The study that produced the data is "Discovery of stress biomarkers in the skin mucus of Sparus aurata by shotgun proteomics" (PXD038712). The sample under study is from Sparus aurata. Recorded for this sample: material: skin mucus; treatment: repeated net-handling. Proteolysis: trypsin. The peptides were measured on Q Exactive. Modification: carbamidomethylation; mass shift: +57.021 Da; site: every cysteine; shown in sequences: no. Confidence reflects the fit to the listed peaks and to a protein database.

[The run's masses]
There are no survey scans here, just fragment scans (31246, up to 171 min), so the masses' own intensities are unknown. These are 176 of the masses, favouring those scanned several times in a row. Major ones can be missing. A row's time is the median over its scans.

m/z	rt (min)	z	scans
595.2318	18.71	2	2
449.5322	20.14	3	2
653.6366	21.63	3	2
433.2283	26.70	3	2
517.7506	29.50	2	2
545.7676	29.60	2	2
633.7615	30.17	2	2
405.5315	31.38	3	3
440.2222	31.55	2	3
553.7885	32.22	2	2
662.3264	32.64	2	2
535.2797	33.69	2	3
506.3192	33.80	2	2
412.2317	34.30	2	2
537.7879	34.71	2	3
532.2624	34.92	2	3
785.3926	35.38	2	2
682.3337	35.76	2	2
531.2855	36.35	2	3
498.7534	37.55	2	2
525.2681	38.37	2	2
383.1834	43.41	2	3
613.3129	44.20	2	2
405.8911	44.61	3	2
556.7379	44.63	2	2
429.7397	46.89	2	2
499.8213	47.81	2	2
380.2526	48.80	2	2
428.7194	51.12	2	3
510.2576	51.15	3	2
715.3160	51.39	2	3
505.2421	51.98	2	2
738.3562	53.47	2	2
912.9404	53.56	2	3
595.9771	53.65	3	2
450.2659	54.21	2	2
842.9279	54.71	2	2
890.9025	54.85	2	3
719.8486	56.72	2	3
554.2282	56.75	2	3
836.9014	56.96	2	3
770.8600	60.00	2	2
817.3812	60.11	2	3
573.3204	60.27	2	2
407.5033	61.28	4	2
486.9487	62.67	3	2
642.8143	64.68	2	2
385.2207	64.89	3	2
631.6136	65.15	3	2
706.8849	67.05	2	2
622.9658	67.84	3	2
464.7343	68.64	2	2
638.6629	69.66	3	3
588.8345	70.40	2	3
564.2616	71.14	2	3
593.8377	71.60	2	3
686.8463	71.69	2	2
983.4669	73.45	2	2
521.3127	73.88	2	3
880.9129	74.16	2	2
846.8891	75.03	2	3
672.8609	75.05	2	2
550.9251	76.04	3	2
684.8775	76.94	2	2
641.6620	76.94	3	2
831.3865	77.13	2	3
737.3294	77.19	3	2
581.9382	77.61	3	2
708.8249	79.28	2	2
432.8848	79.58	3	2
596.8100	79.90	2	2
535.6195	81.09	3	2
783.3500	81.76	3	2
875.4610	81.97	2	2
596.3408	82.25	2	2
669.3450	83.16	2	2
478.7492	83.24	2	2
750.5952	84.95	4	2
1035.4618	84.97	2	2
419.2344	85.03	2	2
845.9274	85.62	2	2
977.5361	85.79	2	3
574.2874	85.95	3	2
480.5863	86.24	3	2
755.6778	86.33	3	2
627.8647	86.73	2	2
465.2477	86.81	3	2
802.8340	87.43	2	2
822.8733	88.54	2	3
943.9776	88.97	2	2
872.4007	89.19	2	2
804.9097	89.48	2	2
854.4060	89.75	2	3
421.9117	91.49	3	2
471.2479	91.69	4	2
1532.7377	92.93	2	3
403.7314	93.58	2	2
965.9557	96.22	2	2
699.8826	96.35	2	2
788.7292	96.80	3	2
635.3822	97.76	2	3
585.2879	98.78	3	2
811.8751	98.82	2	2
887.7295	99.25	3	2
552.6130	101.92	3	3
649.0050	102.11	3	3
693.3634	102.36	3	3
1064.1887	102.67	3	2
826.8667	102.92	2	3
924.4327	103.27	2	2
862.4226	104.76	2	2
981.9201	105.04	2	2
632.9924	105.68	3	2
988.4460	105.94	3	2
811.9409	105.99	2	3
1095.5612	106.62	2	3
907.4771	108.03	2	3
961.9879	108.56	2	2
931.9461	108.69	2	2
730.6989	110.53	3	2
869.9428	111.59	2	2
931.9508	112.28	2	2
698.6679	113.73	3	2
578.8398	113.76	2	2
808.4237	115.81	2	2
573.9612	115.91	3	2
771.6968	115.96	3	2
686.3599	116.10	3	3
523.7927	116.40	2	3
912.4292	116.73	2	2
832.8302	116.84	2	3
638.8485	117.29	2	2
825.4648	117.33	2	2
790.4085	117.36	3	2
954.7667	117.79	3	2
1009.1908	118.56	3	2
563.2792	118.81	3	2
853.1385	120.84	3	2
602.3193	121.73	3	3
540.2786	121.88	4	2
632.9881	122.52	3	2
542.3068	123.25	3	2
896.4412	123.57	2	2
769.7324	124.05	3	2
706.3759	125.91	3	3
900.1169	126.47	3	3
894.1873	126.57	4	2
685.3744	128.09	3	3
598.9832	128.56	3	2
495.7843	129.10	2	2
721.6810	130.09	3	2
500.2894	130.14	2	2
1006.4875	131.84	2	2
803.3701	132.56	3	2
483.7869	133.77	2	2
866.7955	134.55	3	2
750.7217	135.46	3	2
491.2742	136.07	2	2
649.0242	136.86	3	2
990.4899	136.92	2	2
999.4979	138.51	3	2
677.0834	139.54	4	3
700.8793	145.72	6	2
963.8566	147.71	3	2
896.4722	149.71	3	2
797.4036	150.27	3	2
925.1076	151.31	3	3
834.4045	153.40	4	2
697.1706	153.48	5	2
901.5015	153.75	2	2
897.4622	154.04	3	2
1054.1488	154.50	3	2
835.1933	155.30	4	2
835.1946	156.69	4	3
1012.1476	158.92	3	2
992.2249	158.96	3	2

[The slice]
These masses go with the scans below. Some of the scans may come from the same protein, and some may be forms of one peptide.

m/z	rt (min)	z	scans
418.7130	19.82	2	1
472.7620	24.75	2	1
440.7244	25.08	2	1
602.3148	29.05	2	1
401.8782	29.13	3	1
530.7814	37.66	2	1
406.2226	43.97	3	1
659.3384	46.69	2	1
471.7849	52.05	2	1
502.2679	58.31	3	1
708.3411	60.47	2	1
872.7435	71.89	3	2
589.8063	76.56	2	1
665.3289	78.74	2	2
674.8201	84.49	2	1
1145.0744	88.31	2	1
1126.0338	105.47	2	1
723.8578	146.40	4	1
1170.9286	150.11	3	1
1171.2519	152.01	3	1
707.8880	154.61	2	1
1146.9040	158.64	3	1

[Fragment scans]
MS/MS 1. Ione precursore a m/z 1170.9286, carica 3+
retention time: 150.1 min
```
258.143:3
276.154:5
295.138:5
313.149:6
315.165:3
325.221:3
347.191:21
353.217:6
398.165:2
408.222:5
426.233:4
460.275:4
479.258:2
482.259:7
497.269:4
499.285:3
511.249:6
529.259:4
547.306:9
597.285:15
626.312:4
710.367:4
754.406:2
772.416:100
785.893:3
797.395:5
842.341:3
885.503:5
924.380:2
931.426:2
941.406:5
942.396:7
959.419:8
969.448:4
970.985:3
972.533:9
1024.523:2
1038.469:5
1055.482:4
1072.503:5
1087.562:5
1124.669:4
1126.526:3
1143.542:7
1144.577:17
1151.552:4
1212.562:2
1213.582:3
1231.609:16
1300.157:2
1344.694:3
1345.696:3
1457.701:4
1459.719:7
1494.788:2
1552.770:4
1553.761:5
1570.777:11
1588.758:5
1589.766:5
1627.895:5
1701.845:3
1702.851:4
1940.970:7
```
Interpreted peaks:
m/z 276.154: y2 +EK
m/z 347.191: y3 +A
m/z 460.275: y4 +I
m/z 547.306: y5 +S
m/z 772.416: y7 +PQ
m/z 885.503: y8 +I
m/z 972.533: y9 +S
m/z 1087.562: y10 +D
m/z 1144.577: y11 +G
m/z 1231.609: y12 +S
m/z 1344.694: y13 +L
m/z 1459.719: y14 +D
m/z 1588.758: y15 +E
m/z 1701.845: y16 +L
m/z 1940.970: y19 +PAA
m/z 970.985: y19++
m/z 529.259: b5
m/z 959.419: b9
m/z 1072.503: b10 +L
m/z 1143.542: b11 +A
m/z 1457.701: b14 +SLN
m/z 1570.777: b15 +L
m/z 258.143: y2-H2O
m/z 754.406: y7-H2O
m/z 398.165: b4-H2O
m/z 511.249: b5-H2O
m/z 842.341: b8-H2O
m/z 941.406: b9-H2O
m/z 942.396: b9-NH3
m/z 1055.482: b10-NH3
m/z 1212.562: b12-H2O
m/z 1552.770: b15-H2O
m/z 1553.761: b15-NH3
m/z 931.426: a9
m/z 295.138: internal PQS-H2O
m/z 313.149: internal PQS
m/z 315.165: internal SLN
m/z 353.217: internal LPAA
m/z 426.233: internal SIPQ
m/z 482.259: internal PAALE
m/z 497.269: internal PQSIA
m/z 597.285: internal PAALED
m/z 626.312: internal PQSIAE
m/z 1345.696: y13 isotope
m/z 1589.766: y15 isotope
m/z 1702.851: y16 isotope
Peptide call: EATNLCNGVLASLNLPAALEDLSGDSIPQSIAEK [firm]
From: Programmed cell death 6-interacting protein (pdcd6ip, A0A671U1Q6)

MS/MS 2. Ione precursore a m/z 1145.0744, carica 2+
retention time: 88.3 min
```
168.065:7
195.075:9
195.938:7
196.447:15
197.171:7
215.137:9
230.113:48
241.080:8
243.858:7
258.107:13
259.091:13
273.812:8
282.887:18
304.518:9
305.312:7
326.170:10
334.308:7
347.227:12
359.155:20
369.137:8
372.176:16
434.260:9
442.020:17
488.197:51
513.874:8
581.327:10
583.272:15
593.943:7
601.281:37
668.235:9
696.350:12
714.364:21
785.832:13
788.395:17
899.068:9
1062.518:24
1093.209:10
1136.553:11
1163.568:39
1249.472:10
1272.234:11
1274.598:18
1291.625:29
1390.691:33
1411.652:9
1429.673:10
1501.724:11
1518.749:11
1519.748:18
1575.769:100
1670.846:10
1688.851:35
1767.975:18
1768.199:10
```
Interpreted peaks:
m/z 347.227: y3 +SLK
m/z 434.260: y4 +S
m/z 581.327: y5 +F
m/z 1062.518: y9
m/z 1163.568: y10 +T
m/z 1291.625: y11 +Q
m/z 1390.691: y12 +V
m/z 1518.749: y13 +Q
m/z 1575.769: y14 +G
m/z 788.395: y14++
m/z 1688.851: y15 +L
m/z 230.113: b2 +TQ
m/z 359.155: b3 +E
m/z 488.197: b4 +E
m/z 601.281: b5 +L
m/z 714.364: b6 +L
m/z 1274.598: y11-NH3
m/z 1501.724: y13-NH3
m/z 1670.846: y15-H2O
m/z 583.272: b5-H2O
m/z 696.350: b6-H2O
m/z 1136.553: p-NH3++
m/z 241.080: internal EE-H2O
m/z 258.107: internal QE
m/z 259.091: internal EE
m/z 372.176: internal EEL
m/z 1519.748: y13 isotope
Peptide call: TQEELLGQVQTSHQEFSSLK [firm]
From: Programmed cell death 6-interacting protein (pdcd6ip, A0A671U1Q6)

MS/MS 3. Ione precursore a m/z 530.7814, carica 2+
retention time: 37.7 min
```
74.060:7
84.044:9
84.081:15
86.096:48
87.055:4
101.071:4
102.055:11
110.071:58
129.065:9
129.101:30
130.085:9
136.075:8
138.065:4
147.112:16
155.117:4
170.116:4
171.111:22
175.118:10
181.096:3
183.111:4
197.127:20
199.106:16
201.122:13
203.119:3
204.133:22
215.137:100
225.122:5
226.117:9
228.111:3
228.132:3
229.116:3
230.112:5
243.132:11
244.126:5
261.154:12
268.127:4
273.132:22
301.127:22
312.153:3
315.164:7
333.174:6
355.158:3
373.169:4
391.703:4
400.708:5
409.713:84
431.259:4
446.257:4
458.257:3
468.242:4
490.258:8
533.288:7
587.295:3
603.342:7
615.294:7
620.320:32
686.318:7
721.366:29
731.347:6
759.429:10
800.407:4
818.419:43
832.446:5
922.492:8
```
Interpreted peaks:
m/z 147.112: y1 +K
m/z 204.133: y2 +G
m/z 333.174: y3 +E
m/z 446.257: y4 +L
m/z 533.288: y5 +S
m/z 620.320: y6 +S
m/z 721.366: y7 +T
m/z 818.419: y8 +P
m/z 409.713: y8++
m/z 243.132: b2 +EI
m/z 615.294: b6
m/z 129.101: y1-H2O
m/z 130.085: y1-NH3
m/z 315.164: y3-H2O
m/z 800.407: y8-H2O
m/z 400.708: y8-H2O++
m/z 225.122: b2-H2O
m/z 102.055: a1
m/z 215.137: a2
m/z 587.295: a6
m/z 171.111: internal PT-CO
m/z 181.096: internal PT-H2O
m/z 183.111: internal SL-H2O
m/z 199.106: internal PT
m/z 201.122: internal SL
m/z 373.169: internal PTSS
m/z 74.060: imm. T
m/z 84.044: imm. E-H2O
m/z 84.081: imm. K-NH3
m/z 86.096: imm. L/I
Peptide call: EIPTSSLEGK [firm]
From: PYD and CARD domain containing (LOC115567534, A0A671Y486)

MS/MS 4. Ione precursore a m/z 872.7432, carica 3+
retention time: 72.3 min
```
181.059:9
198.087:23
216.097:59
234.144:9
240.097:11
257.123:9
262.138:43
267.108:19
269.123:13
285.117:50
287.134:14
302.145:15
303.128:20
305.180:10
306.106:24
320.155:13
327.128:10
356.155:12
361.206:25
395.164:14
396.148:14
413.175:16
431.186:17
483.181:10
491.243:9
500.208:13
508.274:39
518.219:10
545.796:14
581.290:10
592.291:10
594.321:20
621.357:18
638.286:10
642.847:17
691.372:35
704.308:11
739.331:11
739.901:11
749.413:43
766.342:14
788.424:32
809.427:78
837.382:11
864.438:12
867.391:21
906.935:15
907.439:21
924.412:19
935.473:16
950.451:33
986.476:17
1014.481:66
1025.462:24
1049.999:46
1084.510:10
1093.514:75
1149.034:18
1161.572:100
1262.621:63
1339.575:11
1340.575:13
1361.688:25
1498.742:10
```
Interpreted peaks:
m/z 262.138: y2 +DK
m/z 361.206: y3 +V
m/z 508.274: y4 +F
m/z 621.357: y5 +L
m/z 749.413: y7 +GA
m/z 864.438: y8 +D
m/z 935.473: y9 +A
m/z 1161.572: y11 +PE
m/z 581.290: y11++
m/z 1262.621: y12 +T
m/z 1361.688: y13 +V
m/z 1498.742: y14 +H
m/z 906.935: y18++
m/z 950.451: y19++ +S
m/z 1014.481: y21++ +GA
m/z 1049.999: y22++ +A
m/z 1093.514: y23++ +S
m/z 216.097: b3 +AGS
m/z 303.128: b4 +S
m/z 431.186: b5 +Q
m/z 518.219: b6 +S
m/z 491.243: y4-NH3
m/z 1084.510: y23-H2O++
m/z 1149.034: y24-NH3++
m/z 198.087: b3-H2O
m/z 285.117: b4-H2O
m/z 413.175: b5-H2O
m/z 500.208: b6-H2O
m/z 269.123: internal QSA-H2O
m/z 287.134: internal QSA
m/z 907.439: y18++ isotope
Peptide call: AGSSQSAGASAGADHVTPEADGALFVDK [firm]
From: PYD and CARD domain containing (LOC115567534, A0A671Y486)

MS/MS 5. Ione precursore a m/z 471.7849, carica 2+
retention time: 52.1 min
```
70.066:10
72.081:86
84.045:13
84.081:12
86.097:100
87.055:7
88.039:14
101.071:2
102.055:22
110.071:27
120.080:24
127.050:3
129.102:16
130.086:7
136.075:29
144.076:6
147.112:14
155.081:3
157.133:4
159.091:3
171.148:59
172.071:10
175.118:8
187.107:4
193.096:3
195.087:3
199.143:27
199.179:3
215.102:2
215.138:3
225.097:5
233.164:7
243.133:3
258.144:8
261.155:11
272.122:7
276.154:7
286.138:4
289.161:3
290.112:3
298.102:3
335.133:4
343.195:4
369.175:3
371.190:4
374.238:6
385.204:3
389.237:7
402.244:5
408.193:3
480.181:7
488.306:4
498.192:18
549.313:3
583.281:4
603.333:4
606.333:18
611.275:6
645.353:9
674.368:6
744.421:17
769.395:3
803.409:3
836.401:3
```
Interpreted peaks:
m/z 147.112: y1 +K
m/z 261.155: y2 +N
m/z 374.238: y3 +L
m/z 645.353: y6 +GDV
m/z 744.421: y7 +V
m/z 199.143: b2 +VV
m/z 129.102: y1-H2O
m/z 130.086: y1-NH3
m/z 171.148: a2
m/z 187.107: internal DV-CO
m/z 215.102: internal DV
m/z 272.122: internal VGD
m/z 371.190: internal VVGD
m/z 385.204: internal GDVL
m/z 72.081: imm. V
m/z 84.081: imm. K-NH3
m/z 86.097: imm. L/I
m/z 87.055: imm. N
m/z 88.039: imm. D
Peptide call: VVVGDVLNK [firm]
From: Biliverdin reductase B (BLVRB, A0A671VDX8)
Probably co-isolated: NGYGFINR, 2+, precursor 470.74. Ions: b2 172.071, y1 175.118, y2 289.161, b3 335.133, y3 402.244, y4 549.313, y5 606.333, y6 769.395

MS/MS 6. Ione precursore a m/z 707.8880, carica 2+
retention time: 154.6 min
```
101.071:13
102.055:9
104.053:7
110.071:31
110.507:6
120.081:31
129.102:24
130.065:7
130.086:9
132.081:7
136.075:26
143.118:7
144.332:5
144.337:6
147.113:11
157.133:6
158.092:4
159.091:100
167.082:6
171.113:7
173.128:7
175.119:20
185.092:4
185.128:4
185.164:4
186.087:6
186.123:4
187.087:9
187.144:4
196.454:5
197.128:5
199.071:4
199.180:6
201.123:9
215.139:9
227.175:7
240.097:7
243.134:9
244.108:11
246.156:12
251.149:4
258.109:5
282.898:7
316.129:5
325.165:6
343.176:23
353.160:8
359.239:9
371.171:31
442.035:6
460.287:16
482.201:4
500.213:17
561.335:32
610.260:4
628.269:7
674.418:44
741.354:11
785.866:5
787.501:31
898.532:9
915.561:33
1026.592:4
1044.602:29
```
Interpreted peaks: no assignments
Peptide call: unidentified

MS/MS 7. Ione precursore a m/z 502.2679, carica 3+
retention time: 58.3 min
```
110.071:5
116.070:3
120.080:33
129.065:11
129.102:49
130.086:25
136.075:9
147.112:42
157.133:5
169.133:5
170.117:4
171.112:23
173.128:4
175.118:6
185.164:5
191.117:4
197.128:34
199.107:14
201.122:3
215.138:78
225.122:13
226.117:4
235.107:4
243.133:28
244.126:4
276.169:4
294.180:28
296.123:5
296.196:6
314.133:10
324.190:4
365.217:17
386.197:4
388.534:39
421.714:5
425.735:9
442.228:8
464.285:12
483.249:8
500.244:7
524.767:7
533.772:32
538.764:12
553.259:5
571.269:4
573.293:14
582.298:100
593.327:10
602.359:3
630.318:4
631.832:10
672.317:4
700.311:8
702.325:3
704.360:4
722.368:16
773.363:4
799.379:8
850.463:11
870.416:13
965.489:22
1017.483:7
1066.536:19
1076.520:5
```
Interpreted peaks:
m/z 147.112: y1 +K
m/z 294.180: y2 +F
m/z 365.217: y3 +A
m/z 464.285: y4 +V
m/z 593.327: y5 +E
m/z 722.368: y6 +E
m/z 850.463: y7 +K
m/z 425.735: y7++
m/z 965.489: y8 +D
m/z 483.249: y8++
m/z 1066.536: y9 +T
m/z 533.772: y9++
m/z 582.298: y10++ +P
m/z 388.534: y10+++
m/z 631.832: y11++ +V
m/z 243.133: b2 +EI
m/z 129.102: y1-H2O
m/z 130.086: y1-NH3
m/z 276.169: y2-H2O
m/z 704.360: y6-H2O
m/z 524.767: y9-H2O++
m/z 573.293: y10-H2O++
m/z 225.122: b2-H2O
m/z 324.190: b3-H2O
m/z 215.138: a2
m/z 169.133: internal VP-CO
m/z 171.112: internal VA
m/z 197.128: internal VP
m/z 199.107: internal PT
m/z 244.126: internal DK
m/z 296.123: internal PTD-H2O
m/z 314.133: internal PTD
m/z 442.228: internal PTDK
m/z 571.269: internal PTDKE
m/z 700.311: internal PTDKEE
m/z 120.080: imm. F
Peptide call: EIVPTDKEEVAFK [firm]
From: Malate dehydrogenase (MDH1, A0A671TZV7)

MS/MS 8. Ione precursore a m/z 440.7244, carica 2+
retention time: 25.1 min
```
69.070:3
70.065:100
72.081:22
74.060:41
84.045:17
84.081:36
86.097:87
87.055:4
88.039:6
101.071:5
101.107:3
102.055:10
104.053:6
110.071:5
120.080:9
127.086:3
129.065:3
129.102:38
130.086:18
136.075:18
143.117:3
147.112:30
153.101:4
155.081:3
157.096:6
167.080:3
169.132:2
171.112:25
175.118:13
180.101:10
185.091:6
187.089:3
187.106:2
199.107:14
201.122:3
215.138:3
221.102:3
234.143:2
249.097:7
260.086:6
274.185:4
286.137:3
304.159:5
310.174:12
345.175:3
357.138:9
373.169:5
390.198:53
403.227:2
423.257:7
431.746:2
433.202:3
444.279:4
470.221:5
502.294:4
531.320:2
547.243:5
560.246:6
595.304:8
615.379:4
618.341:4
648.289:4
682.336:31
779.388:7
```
Interpreted peaks:
m/z 147.112: y1 +K
m/z 310.174: y2 +Y
m/z 423.257: y3 +L
m/z 595.304: y5 +GD
m/z 682.336: y6 +S
m/z 779.388: y7 +P
m/z 390.198: y7++
m/z 199.107: b2 +TP
m/z 286.137: b3 +S
m/z 129.102: y1-H2O
m/z 130.086: y1-NH3
m/z 74.060: a1
m/z 171.112: a2
m/z 157.096: internal PS-CO
m/z 167.080: internal PS-H2O
m/z 185.091: internal PS
m/z 260.086: internal SGD
m/z 357.138: internal PSGD
m/z 373.169: internal SGDL
m/z 470.221: internal PSGDL
m/z 70.065: imm. P
m/z 84.081: imm. K-NH3
m/z 86.097: imm. L/I
m/z 88.039: imm. D
m/z 101.107: imm. K
m/z 136.075: imm. Y
Peptide call: TPSGDLYK [firm]
From: Programmed cell death 6-interacting protein (pdcd6ip, A0A671U1Q6)

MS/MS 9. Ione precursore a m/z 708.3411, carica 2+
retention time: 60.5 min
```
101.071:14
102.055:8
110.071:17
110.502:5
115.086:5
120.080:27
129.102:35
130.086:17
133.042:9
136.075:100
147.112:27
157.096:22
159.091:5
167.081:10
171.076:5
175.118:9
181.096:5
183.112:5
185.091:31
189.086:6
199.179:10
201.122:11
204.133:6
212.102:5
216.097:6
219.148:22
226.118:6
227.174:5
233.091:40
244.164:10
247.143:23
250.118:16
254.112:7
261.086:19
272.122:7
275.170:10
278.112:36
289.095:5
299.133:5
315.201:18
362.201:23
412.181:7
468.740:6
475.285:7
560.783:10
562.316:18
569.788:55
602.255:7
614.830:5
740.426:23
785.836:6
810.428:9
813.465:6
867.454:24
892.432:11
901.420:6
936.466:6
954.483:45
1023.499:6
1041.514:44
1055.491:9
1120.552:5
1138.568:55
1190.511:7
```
Interpreted peaks:
m/z 147.112: y1 +K
m/z 275.170: y3 +GA
m/z 362.201: y4 +S
m/z 475.285: y5 +I
m/z 562.316: y6 +S
m/z 810.428: y8 +TF
m/z 867.454: y9 +G
m/z 954.483: y10 +S
m/z 1041.514: y11 +S
m/z 1138.568: y12 +P
m/z 569.788: y12++
m/z 278.112: b2 +YN
m/z 129.102: y1-H2O
m/z 130.086: y1-NH3
m/z 201.122: y2-NH3
m/z 936.466: y10-H2O
m/z 468.740: y10-H2O++
m/z 1023.499: y11-H2O
m/z 1120.552: y12-H2O
m/z 560.783: y12-H2O++
m/z 261.086: b2-NH3
m/z 250.118: a2
m/z 157.096: internal PS-CO
m/z 167.081: internal PS-H2O
m/z 185.091: internal PS
m/z 212.102: internal NP
m/z 216.097: internal SGA
m/z 254.112: internal PSS-H2O
m/z 272.122: internal PSS
m/z 299.133: internal NPS
m/z 120.080: imm. F
m/z 136.075: imm. Y
Peptide call: YNPSSGTFSISGAK [firm]
From: Glutaryl-CoA dehydrogenase, mitochondrial (GCDH, A0A671XQ71)

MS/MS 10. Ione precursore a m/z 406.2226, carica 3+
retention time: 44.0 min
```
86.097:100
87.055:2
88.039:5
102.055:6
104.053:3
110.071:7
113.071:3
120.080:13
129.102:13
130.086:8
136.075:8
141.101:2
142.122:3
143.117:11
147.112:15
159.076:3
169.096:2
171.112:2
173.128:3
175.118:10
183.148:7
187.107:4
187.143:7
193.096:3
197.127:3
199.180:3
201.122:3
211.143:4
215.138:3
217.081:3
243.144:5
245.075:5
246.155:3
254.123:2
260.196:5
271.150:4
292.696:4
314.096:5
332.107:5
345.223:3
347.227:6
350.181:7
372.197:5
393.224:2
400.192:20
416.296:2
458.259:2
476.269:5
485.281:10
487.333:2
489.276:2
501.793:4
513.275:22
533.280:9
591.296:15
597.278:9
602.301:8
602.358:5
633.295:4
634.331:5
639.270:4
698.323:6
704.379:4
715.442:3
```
Interpreted peaks:
m/z 147.112: y1 +K
m/z 260.196: y2 +L
m/z 347.227: y3 +S
m/z 476.269: y4 +E
m/z 591.296: y5 +D
m/z 704.379: y6 +L
m/z 271.150: b2 +NR
m/z 400.192: b3 +E
m/z 513.275: b4 +I
m/z 129.102: y1-H2O
m/z 130.086: y1-NH3
m/z 458.259: y4-H2O
m/z 254.123: b2-NH3
m/z 87.055: a1
m/z 372.197: a3
m/z 485.281: a4
m/z 173.128: internal SL-CO
m/z 201.122: internal SL
m/z 217.081: internal ES
m/z 245.075: internal DE
m/z 314.096: internal DES-H2O
m/z 332.107: internal DES
m/z 86.097: imm. L/I
m/z 88.039: imm. D
m/z 102.055: imm. E
Peptide call: NREILDESLK [firm]
From: Programmed cell death 6-interacting protein (pdcd6ip, A0A671U1Q6)

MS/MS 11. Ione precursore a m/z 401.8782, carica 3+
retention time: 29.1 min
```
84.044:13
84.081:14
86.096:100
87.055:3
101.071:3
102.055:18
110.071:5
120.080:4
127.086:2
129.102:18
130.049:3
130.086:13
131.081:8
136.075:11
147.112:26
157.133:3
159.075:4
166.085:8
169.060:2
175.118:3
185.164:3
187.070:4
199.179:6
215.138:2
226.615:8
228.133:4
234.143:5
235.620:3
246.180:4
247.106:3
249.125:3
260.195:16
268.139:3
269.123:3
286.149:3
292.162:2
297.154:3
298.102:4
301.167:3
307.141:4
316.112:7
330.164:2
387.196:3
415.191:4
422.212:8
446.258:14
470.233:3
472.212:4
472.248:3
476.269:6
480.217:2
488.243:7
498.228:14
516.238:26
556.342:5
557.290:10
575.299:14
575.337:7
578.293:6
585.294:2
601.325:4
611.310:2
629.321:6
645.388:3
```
Interpreted peaks:
m/z 147.112: y1 +K
m/z 260.195: y2 +I
m/z 446.258: y4 +GE
m/z 575.299: y5 +E
m/z 286.149: b2 +ER
m/z 415.191: b3 +E
m/z 516.238: b4 +T
m/z 629.321: b5 +L
m/z 129.102: y1-H2O
m/z 130.086: y1-NH3
m/z 557.290: y5-H2O
m/z 268.139: b2-H2O
m/z 269.123: b2-NH3
m/z 498.228: b4-H2O
m/z 611.310: b5-H2O
m/z 102.055: a1
m/z 387.196: a3
m/z 488.243: a4
m/z 601.325: a5
m/z 159.075: internal EG-CO
m/z 169.060: internal EG-H2O
m/z 187.070: internal EG
m/z 215.138: internal TL
m/z 298.102: internal EGE-H2O
m/z 316.112: internal EGE
m/z 84.044: imm. E-H2O
m/z 84.081: imm. K-NH3
m/z 86.096: imm. L/I
Peptide call: ERETLEGEIK [firm]
From: Programmed cell death 6-interacting protein (pdcd6ip, A0A671U1Q6)

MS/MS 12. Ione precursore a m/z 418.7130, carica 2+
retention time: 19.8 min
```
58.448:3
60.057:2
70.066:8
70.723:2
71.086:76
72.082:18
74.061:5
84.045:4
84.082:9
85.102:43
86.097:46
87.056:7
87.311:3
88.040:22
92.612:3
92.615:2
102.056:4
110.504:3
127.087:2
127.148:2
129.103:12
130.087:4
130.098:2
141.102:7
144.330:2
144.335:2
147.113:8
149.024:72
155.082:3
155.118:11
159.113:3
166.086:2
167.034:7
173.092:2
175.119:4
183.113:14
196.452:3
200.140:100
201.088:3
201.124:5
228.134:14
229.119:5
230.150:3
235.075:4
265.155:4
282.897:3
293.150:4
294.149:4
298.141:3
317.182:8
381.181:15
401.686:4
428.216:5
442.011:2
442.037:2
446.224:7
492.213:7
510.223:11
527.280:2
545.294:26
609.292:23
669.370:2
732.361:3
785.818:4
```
Interpreted peaks:
m/z 147.113: y1 +K
m/z 294.149: y2 +M(ox)
m/z 381.181: y3 +S
m/z 510.223: y4 +E
m/z 609.292: y5 +V
m/z 228.134: b2 +NI
m/z 129.103: y1-H2O
m/z 130.087: y1-NH3
m/z 230.150: y2-CH4SO
m/z 317.182: y3-CH4SO
m/z 446.224: y4-CH4SO
m/z 492.213: y4-H2O
m/z 545.294: y5-CH4SO
m/z 87.056: a1
m/z 200.140: a2
m/z 72.082: imm. V
m/z 84.045: imm. E-H2O
m/z 84.082: imm. K-NH3
m/z 86.097: imm. L/I
m/z 102.056: imm. E
Peptide call: NIVESM(ox)K [firm]
From: Biliverdin reductase B (BLVRB, A0A671VDX8)

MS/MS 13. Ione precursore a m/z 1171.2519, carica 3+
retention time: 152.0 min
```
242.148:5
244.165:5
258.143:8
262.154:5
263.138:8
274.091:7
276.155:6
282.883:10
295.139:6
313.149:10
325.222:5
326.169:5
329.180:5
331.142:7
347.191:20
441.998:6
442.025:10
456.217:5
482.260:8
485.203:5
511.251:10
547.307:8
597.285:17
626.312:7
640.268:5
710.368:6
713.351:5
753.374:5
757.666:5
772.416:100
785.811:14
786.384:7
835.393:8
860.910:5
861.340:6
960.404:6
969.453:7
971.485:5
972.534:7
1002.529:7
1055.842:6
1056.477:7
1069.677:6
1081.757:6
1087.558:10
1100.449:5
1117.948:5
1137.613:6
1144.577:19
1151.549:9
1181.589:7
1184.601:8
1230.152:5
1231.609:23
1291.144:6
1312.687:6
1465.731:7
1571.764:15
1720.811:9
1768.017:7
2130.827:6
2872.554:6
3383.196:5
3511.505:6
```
Against scan 1, this peptide measures about 0.97 Da heavier. Recurring here: scan 1's y2, y3, y5, y7, y9, y10, y11 and y12. Shifted by that mass: scan 1's b9 to 960.404, b15 to 1571.764.
Interpreted peaks:
m/z 276.155: y2 +EK
m/z 347.191: y3 +A
m/z 547.307: y5 +SI
m/z 772.416: y7 +PQ
m/z 972.534: y9 +SI
m/z 1087.558: y10 +D
m/z 1144.577: y11 +G
m/z 1231.609: y12 +S
m/z 1184.601: y23++
m/z 861.340: b8
m/z 960.404: b9 +V
m/z 1571.764: b15
m/z 258.143: y2-H2O
m/z 329.180: y3-H2O
m/z 511.251: b5-H2O
m/z 295.139: internal PQS-H2O
m/z 313.149: internal PQS
m/z 482.260: internal PAALE
m/z 597.285: internal PAALED
m/z 626.312: internal PQSIAE
Peptide call: EATNLCN(deam)GVLASLNLPAALEDLSGDSIPQSIAEK [good]
From: Programmed cell death 6-interacting protein (pdcd6ip, A0A671U1Q6)

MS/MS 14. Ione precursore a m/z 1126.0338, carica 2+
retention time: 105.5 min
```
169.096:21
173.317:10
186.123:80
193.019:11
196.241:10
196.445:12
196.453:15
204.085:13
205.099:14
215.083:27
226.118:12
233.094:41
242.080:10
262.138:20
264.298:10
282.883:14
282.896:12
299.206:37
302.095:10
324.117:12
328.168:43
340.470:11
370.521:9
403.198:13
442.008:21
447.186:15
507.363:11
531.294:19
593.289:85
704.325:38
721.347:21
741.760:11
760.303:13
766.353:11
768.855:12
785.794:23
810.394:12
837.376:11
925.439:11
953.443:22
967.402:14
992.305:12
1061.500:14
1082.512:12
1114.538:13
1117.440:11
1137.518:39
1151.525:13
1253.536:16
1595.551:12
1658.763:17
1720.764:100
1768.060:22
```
Interpreted peaks:
m/z 262.138: y2 +DK
m/z 593.289: y5 +PAY
m/z 721.347: y6 +Q
m/z 1137.518: y10
m/z 1720.764: y15
m/z 953.443: y17++ +GK
m/z 233.094: b2 +MT
m/z 403.198: b4 +IG
m/z 531.294: b5 +K
m/z 1114.538: b10
m/z 1658.763: b15
m/z 704.325: y6-NH3
m/z 215.083: b2-H2O
m/z 328.168: b3-H2O
m/z 205.099: a2
m/z 169.096: internal PA
m/z 186.123: internal GK
m/z 226.118: internal QP
m/z 299.206: internal IGK
m/z 447.186: internal PAYD
Peptide call: MTIGKPEELDGLMDQPAYDK [good]
From: Glycine cleavage system H protein (gcshb, A0A671XL15)

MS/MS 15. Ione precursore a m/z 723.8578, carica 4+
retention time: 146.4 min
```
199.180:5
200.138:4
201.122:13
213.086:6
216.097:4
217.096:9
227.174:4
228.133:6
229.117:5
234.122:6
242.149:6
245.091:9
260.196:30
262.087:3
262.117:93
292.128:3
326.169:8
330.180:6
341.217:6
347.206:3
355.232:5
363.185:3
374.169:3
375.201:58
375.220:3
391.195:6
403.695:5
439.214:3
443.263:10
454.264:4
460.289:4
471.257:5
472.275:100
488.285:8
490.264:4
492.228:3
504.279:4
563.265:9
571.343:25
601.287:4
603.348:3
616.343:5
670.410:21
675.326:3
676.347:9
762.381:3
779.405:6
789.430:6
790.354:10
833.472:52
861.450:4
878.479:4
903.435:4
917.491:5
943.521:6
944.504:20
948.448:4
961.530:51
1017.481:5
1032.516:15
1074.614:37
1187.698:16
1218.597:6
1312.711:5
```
Interpreted peaks:
m/z 260.196: y2 +LK
m/z 675.326: y6
m/z 790.354: y7 +D
m/z 903.435: y8 +L
m/z 1017.481: y9 +N
m/z 262.087: b2 +TC
m/z 948.448: b9
Peptide call: TCVLFNAAALASQIASEQNLDNDEGLK [good]
From: Programmed cell death 6-interacting protein (pdcd6ip, A0A671U1Q6)

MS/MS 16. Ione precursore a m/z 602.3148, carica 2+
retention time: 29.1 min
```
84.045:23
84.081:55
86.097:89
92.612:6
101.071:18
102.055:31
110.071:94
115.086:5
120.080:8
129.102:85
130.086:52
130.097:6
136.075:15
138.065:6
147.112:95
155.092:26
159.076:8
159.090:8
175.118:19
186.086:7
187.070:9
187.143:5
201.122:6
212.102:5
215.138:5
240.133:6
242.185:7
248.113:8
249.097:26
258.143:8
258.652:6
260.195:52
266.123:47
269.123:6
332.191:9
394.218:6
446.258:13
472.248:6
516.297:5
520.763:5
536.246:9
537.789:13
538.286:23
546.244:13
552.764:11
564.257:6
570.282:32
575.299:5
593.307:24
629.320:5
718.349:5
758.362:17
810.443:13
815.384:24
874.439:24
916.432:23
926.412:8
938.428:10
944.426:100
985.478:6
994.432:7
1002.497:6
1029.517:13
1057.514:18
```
Same neutral mass as scan 11, at another charge and at about the same time. Recurring here: that scan's b5, y1, y2, y4 and y5.
Interpreted peaks:
m/z 147.112: y1 +K
m/z 260.195: y2 +I
m/z 446.258: y4 +GE
m/z 575.299: y5 +E
m/z 537.789: y9++
m/z 629.320: b5
m/z 758.362: b6 +E
m/z 815.384: b7 +G
m/z 944.426: b8 +E
m/z 1057.514: b9 +I
m/z 129.102: y1-H2O
m/z 130.086: y1-NH3
m/z 242.185: y2-H2O
m/z 269.123: b2-NH3
m/z 926.412: b8-H2O
m/z 102.055: a1
m/z 916.432: a8
m/z 1029.517: a9
m/z 593.307: p-H2O++
m/z 159.076: internal EG-CO
m/z 187.070: internal EG
m/z 187.143: internal TL-CO
m/z 215.138: internal TL
m/z 84.045: imm. E-H2O
m/z 84.081: imm. K-NH3
m/z 86.097: imm. L/I
Peptide call: ERETLEGEIK [firm]
From: Programmed cell death 6-interacting protein (pdcd6ip, A0A671U1Q6)

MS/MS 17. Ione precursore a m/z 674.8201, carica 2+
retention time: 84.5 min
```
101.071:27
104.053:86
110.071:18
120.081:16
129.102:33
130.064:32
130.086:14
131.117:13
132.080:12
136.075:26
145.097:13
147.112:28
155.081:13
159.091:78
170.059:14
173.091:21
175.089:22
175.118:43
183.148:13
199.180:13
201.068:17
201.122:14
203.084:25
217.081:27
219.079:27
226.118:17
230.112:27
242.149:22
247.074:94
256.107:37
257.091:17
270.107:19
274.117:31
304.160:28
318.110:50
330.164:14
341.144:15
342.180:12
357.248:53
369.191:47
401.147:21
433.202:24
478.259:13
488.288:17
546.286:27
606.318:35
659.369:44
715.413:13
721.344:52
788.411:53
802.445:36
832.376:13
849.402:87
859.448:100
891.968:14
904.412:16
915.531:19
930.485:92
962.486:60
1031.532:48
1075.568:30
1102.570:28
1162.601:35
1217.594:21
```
Interpreted peaks:
m/z 175.118: y1 +R
m/z 304.160: y2 +E
m/z 433.202: y3 +E
m/z 546.286: y4 +I
m/z 659.369: y5 +L
m/z 788.411: y6 +E
m/z 859.448: y7 +A
m/z 930.485: y8 +A
m/z 1031.532: y9 +T
m/z 1102.570: y10 +A
m/z 1217.594: y11 +D
m/z 247.074: b2 +MD
m/z 318.110: b3 +A
m/z 401.147: b4-H2O
m/z 219.079: a2
m/z 104.053: imm. M
Peptide call: MDATAAELIEER [good]
From: Malate dehydrogenase (MDH1, A0A671TZV7)
Probably co-isolated: WSLLQDQTTTR, 2+, precursor 674.85. Ions: b2 274.117, y4 478.259, y5 606.318, y6 721.344, y7 849.402, y8 962.486, y9 1075.568, y10 1162.601

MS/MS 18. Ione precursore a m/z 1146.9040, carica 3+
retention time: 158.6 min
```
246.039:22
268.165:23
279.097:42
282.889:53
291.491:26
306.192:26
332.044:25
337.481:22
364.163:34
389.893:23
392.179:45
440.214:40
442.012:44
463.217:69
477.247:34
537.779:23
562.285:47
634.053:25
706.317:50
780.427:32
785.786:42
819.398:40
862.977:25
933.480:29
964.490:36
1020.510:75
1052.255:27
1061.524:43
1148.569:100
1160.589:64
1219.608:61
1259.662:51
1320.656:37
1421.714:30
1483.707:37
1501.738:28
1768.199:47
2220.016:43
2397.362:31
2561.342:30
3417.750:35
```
Interpreted peaks:
m/z 364.163: y3 +GCK
m/z 477.247: y4 +I
m/z 706.317: y6 +ND
m/z 819.398: y7 +L
m/z 1061.524: y9 +EL
m/z 1160.589: y10 +V
m/z 1259.662: y11 +V
m/z 279.097: b2 +DY
m/z 392.179: b3 +L
m/z 463.217: b4 +A
m/z 562.285: b5 +V
m/z 1219.608: b11
Peptide call: DYLAVTQVIDTNFGDEALDVVVELLNDIGCK [good]
From: PYD and CARD domain containing (LOC115567534, A0A671Y486)

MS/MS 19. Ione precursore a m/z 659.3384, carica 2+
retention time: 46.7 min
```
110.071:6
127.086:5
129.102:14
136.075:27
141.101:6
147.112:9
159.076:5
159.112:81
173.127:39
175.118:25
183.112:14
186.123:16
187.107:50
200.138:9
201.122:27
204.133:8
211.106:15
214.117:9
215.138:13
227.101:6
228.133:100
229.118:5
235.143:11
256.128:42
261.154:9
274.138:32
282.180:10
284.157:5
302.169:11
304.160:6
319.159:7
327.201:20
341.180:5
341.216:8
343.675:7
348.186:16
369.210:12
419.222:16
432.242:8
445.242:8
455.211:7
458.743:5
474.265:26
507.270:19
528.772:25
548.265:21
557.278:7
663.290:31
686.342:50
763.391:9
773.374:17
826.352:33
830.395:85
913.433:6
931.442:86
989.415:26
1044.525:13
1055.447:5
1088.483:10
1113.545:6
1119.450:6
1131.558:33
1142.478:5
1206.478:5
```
Interpreted peaks:
m/z 175.118: y1 +R
m/z 304.160: y2 +E
m/z 474.265: y4 +AV
m/z 686.342: y6 +PD
m/z 343.675: y6++
m/z 773.374: y7 +S
m/z 830.395: y8 +G
m/z 931.442: y9 +T
m/z 1044.525: y10 +L
m/z 1131.558: y11 +S
m/z 187.107: b2 +SV
m/z 274.138: b3 +S
m/z 913.433: y9-H2O
m/z 1113.545: y11-H2O
m/z 557.278: y11-H2O++
m/z 256.128: b3-H2O
m/z 369.210: b4-H2O
m/z 159.112: a2
m/z 159.076: internal TG
m/z 173.127: internal SL-CO
m/z 183.112: internal SL-H2O
m/z 201.122: internal SL
m/z 211.106: internal VE-H2O
m/z 215.138: internal LT
m/z 229.118: internal VE
m/z 284.157: internal SLT-H2O
m/z 302.169: internal SLT
Peptide call: SVSLTGSPDAVER [firm]
From: KH-type splicing regulatory protein (KHSRP, A0A671TKQ4)

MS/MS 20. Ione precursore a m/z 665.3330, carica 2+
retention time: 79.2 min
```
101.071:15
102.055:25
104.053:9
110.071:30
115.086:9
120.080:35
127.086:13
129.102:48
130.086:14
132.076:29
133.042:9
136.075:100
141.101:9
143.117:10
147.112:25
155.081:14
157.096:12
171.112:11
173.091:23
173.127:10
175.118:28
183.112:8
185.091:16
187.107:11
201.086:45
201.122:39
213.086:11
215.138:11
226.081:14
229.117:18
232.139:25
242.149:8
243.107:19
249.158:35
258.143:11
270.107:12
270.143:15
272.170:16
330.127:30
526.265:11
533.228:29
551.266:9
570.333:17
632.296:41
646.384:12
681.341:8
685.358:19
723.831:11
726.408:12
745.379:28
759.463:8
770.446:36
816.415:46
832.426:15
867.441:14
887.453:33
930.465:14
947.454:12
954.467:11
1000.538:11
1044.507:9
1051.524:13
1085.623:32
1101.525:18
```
Interpreted peaks:
m/z 175.118: y1 +R
m/z 232.139: y2 +G
m/z 533.228: y5 +GED
m/z 632.296: y6 +V
m/z 745.379: y7 +I
m/z 816.415: y8 +A
m/z 887.453: y9 +A
m/z 1000.538: y10 +L
m/z 201.086: b2 +AE
m/z 330.127: b3 +E
m/z 173.091: a2
m/z 102.055: imm. E
Peptide call: AEELAAIVGEDGR [firm]
From: Anamorsin (CIAPIN1, A0A671WKT7)

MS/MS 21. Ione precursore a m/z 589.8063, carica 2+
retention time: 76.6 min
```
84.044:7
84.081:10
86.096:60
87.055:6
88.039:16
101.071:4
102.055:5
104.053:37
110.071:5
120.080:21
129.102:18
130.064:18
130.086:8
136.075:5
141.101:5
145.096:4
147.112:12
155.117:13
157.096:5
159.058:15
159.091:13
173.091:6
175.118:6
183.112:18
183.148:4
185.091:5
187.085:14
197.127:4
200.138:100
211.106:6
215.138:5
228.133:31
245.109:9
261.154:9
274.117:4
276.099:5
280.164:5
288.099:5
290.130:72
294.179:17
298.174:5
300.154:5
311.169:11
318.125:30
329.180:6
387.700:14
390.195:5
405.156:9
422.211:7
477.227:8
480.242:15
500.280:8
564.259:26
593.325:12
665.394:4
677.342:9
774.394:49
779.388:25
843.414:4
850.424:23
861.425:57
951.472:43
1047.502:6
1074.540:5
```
Interpreted peaks:
m/z 147.112: y1 +K
m/z 294.179: y2 +F
m/z 480.242: y4 +GE
m/z 593.325: y5 +L
m/z 779.388: y7 +GE
m/z 390.195: y7++
m/z 850.424: y8 +A
m/z 951.472: y9 +T
m/z 228.133: b2 +NL
m/z 329.180: b3 +T
m/z 129.102: y1-H2O
m/z 130.086: y1-NH3
m/z 211.106: b2-NH3
m/z 311.169: b3-H2O
m/z 87.055: a1
m/z 200.138: a2
m/z 300.154: internal GEL
m/z 84.044: imm. E-H2O
m/z 84.081: imm. K-NH3
m/z 86.096: imm. L/I
m/z 102.055: imm. E
m/z 120.080: imm. F
Peptide call: NLTAGELGEFK [firm]
From: PYD and CARD domain containing (LOC115567534, A0A671Y486)

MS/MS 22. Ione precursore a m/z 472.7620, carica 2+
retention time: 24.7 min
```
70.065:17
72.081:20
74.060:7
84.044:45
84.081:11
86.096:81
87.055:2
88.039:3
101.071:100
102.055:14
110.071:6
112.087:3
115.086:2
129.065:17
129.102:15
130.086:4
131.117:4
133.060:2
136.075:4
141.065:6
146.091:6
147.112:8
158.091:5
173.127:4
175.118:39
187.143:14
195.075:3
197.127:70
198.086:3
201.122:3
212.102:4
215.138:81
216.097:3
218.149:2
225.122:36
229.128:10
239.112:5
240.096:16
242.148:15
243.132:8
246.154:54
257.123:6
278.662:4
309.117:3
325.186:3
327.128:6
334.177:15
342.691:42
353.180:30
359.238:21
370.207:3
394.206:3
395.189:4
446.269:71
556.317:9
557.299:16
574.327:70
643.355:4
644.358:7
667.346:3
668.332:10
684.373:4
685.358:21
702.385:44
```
Interpreted peaks:
m/z 175.118: y1 +R
m/z 246.154: y2 +A
m/z 359.238: y3 +I
m/z 446.269: y4 +S
m/z 574.327: y5 +Q
m/z 702.385: y6 +Q
m/z 243.132: b2 +EL
m/z 158.091: y1-NH3
m/z 229.128: y2-NH3
m/z 556.317: y5-H2O
m/z 557.299: y5-NH3
m/z 278.662: y5-H2O++
m/z 684.373: y6-H2O
m/z 685.358: y6-NH3
m/z 342.691: y6-H2O++
m/z 225.122: b2-H2O
m/z 353.180: b3-H2O
m/z 102.055: a1
m/z 215.138: a2
m/z 173.127: internal SI-CO
m/z 198.086: internal QS-H2O
m/z 201.122: internal SI
m/z 216.097: internal QS
m/z 242.148: internal LQ
m/z 257.123: internal QQ
m/z 370.207: internal LQQ
m/z 84.044: imm. E-H2O
m/z 86.096: imm. L/I
m/z 101.071: imm. Q
m/z 112.087: imm. R-NH3
Peptide call: ELQQSIAR [firm]
From: Programmed cell death 6-interacting protein (pdcd6ip, A0A671U1Q6)

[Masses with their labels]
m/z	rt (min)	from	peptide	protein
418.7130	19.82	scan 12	NIVESM(ox)K	BLVRB
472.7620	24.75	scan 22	ELQQSIAR	pdcd6ip
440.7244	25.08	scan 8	TPSGDLYK	pdcd6ip
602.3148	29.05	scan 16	ERETLEGEIK	pdcd6ip
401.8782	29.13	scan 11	ERETLEGEIK	pdcd6ip
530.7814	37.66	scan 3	EIPTSSLEGK	PYD and CARD domain containing (A0A671Y486)
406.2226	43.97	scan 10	NREILDESLK	pdcd6ip
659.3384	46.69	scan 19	SVSLTGSPDAVER	KHSRP
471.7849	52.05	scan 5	VVVGDVLNK	BLVRB
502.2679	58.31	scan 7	EIVPTDKEEVAFK	MDH1
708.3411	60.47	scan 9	YNPSSGTFSISGAK	GCDH
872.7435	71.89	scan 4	AGSSQSAGASAGADHVTPEADGALFVDK	PYD and CARD domain containing (A0A671Y486)
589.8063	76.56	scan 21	NLTAGELGEFK	PYD and CARD domain containing (A0A671Y486)
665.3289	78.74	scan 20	AEELAAIVGEDGR	CIAPIN1
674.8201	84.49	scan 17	MDATAAELIEER	MDH1
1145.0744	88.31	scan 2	TQEELLGQVQTSHQEFSSLK	pdcd6ip
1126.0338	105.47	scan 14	MTIGKPEELDGLMDQPAYDK	gcshb
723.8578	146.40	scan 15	TCVLFNAAALASQIASEQNLDNDEGLK	pdcd6ip
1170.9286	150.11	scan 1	EATNLCNGVLASLNLPAALEDLSGDSIPQSIAEK	pdcd6ip
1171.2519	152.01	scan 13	EATNLCN(deam)GVLASLNLPAALEDLSGDSIPQSIAEK	pdcd6ip
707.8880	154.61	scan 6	unlabelled	-
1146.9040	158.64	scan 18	DYLAVTQVIDTNFGDEALDVVVELLNDIGCK	PYD and CARD domain containing (A0A671Y486)

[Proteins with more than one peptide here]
- Scans 1, 2, 8, 10, 11, 13, 15, 16 and 22: 7 peptides of Programmed cell death 6-interacting protein (pdcd6ip, A0A671U1Q6). These scans cover residues 120-146, 386-419, 446-455, 478-485, 564-573, 620-639 and 707-714 of its 935 residues.
- Scans 3, 4, 18 and 21: 4 peptides of PYD and CARD domain containing (LOC115567534, A0A671Y486). These scans cover residues 16-26, 34-74 and 91-118 of its 196 residues.
- Scans 5 and 12: 2 peptides of Biliverdin reductase B (BLVRB, A0A671VDX8). These scans cover residues 51-59 and 94-100 of its 207 residues.
- Scans 7 and 17: 2 peptides of Malate dehydrogenase (MDH1, A0A671TZV7). These scans cover residues 78-90 and 324-335 of its 344 residues.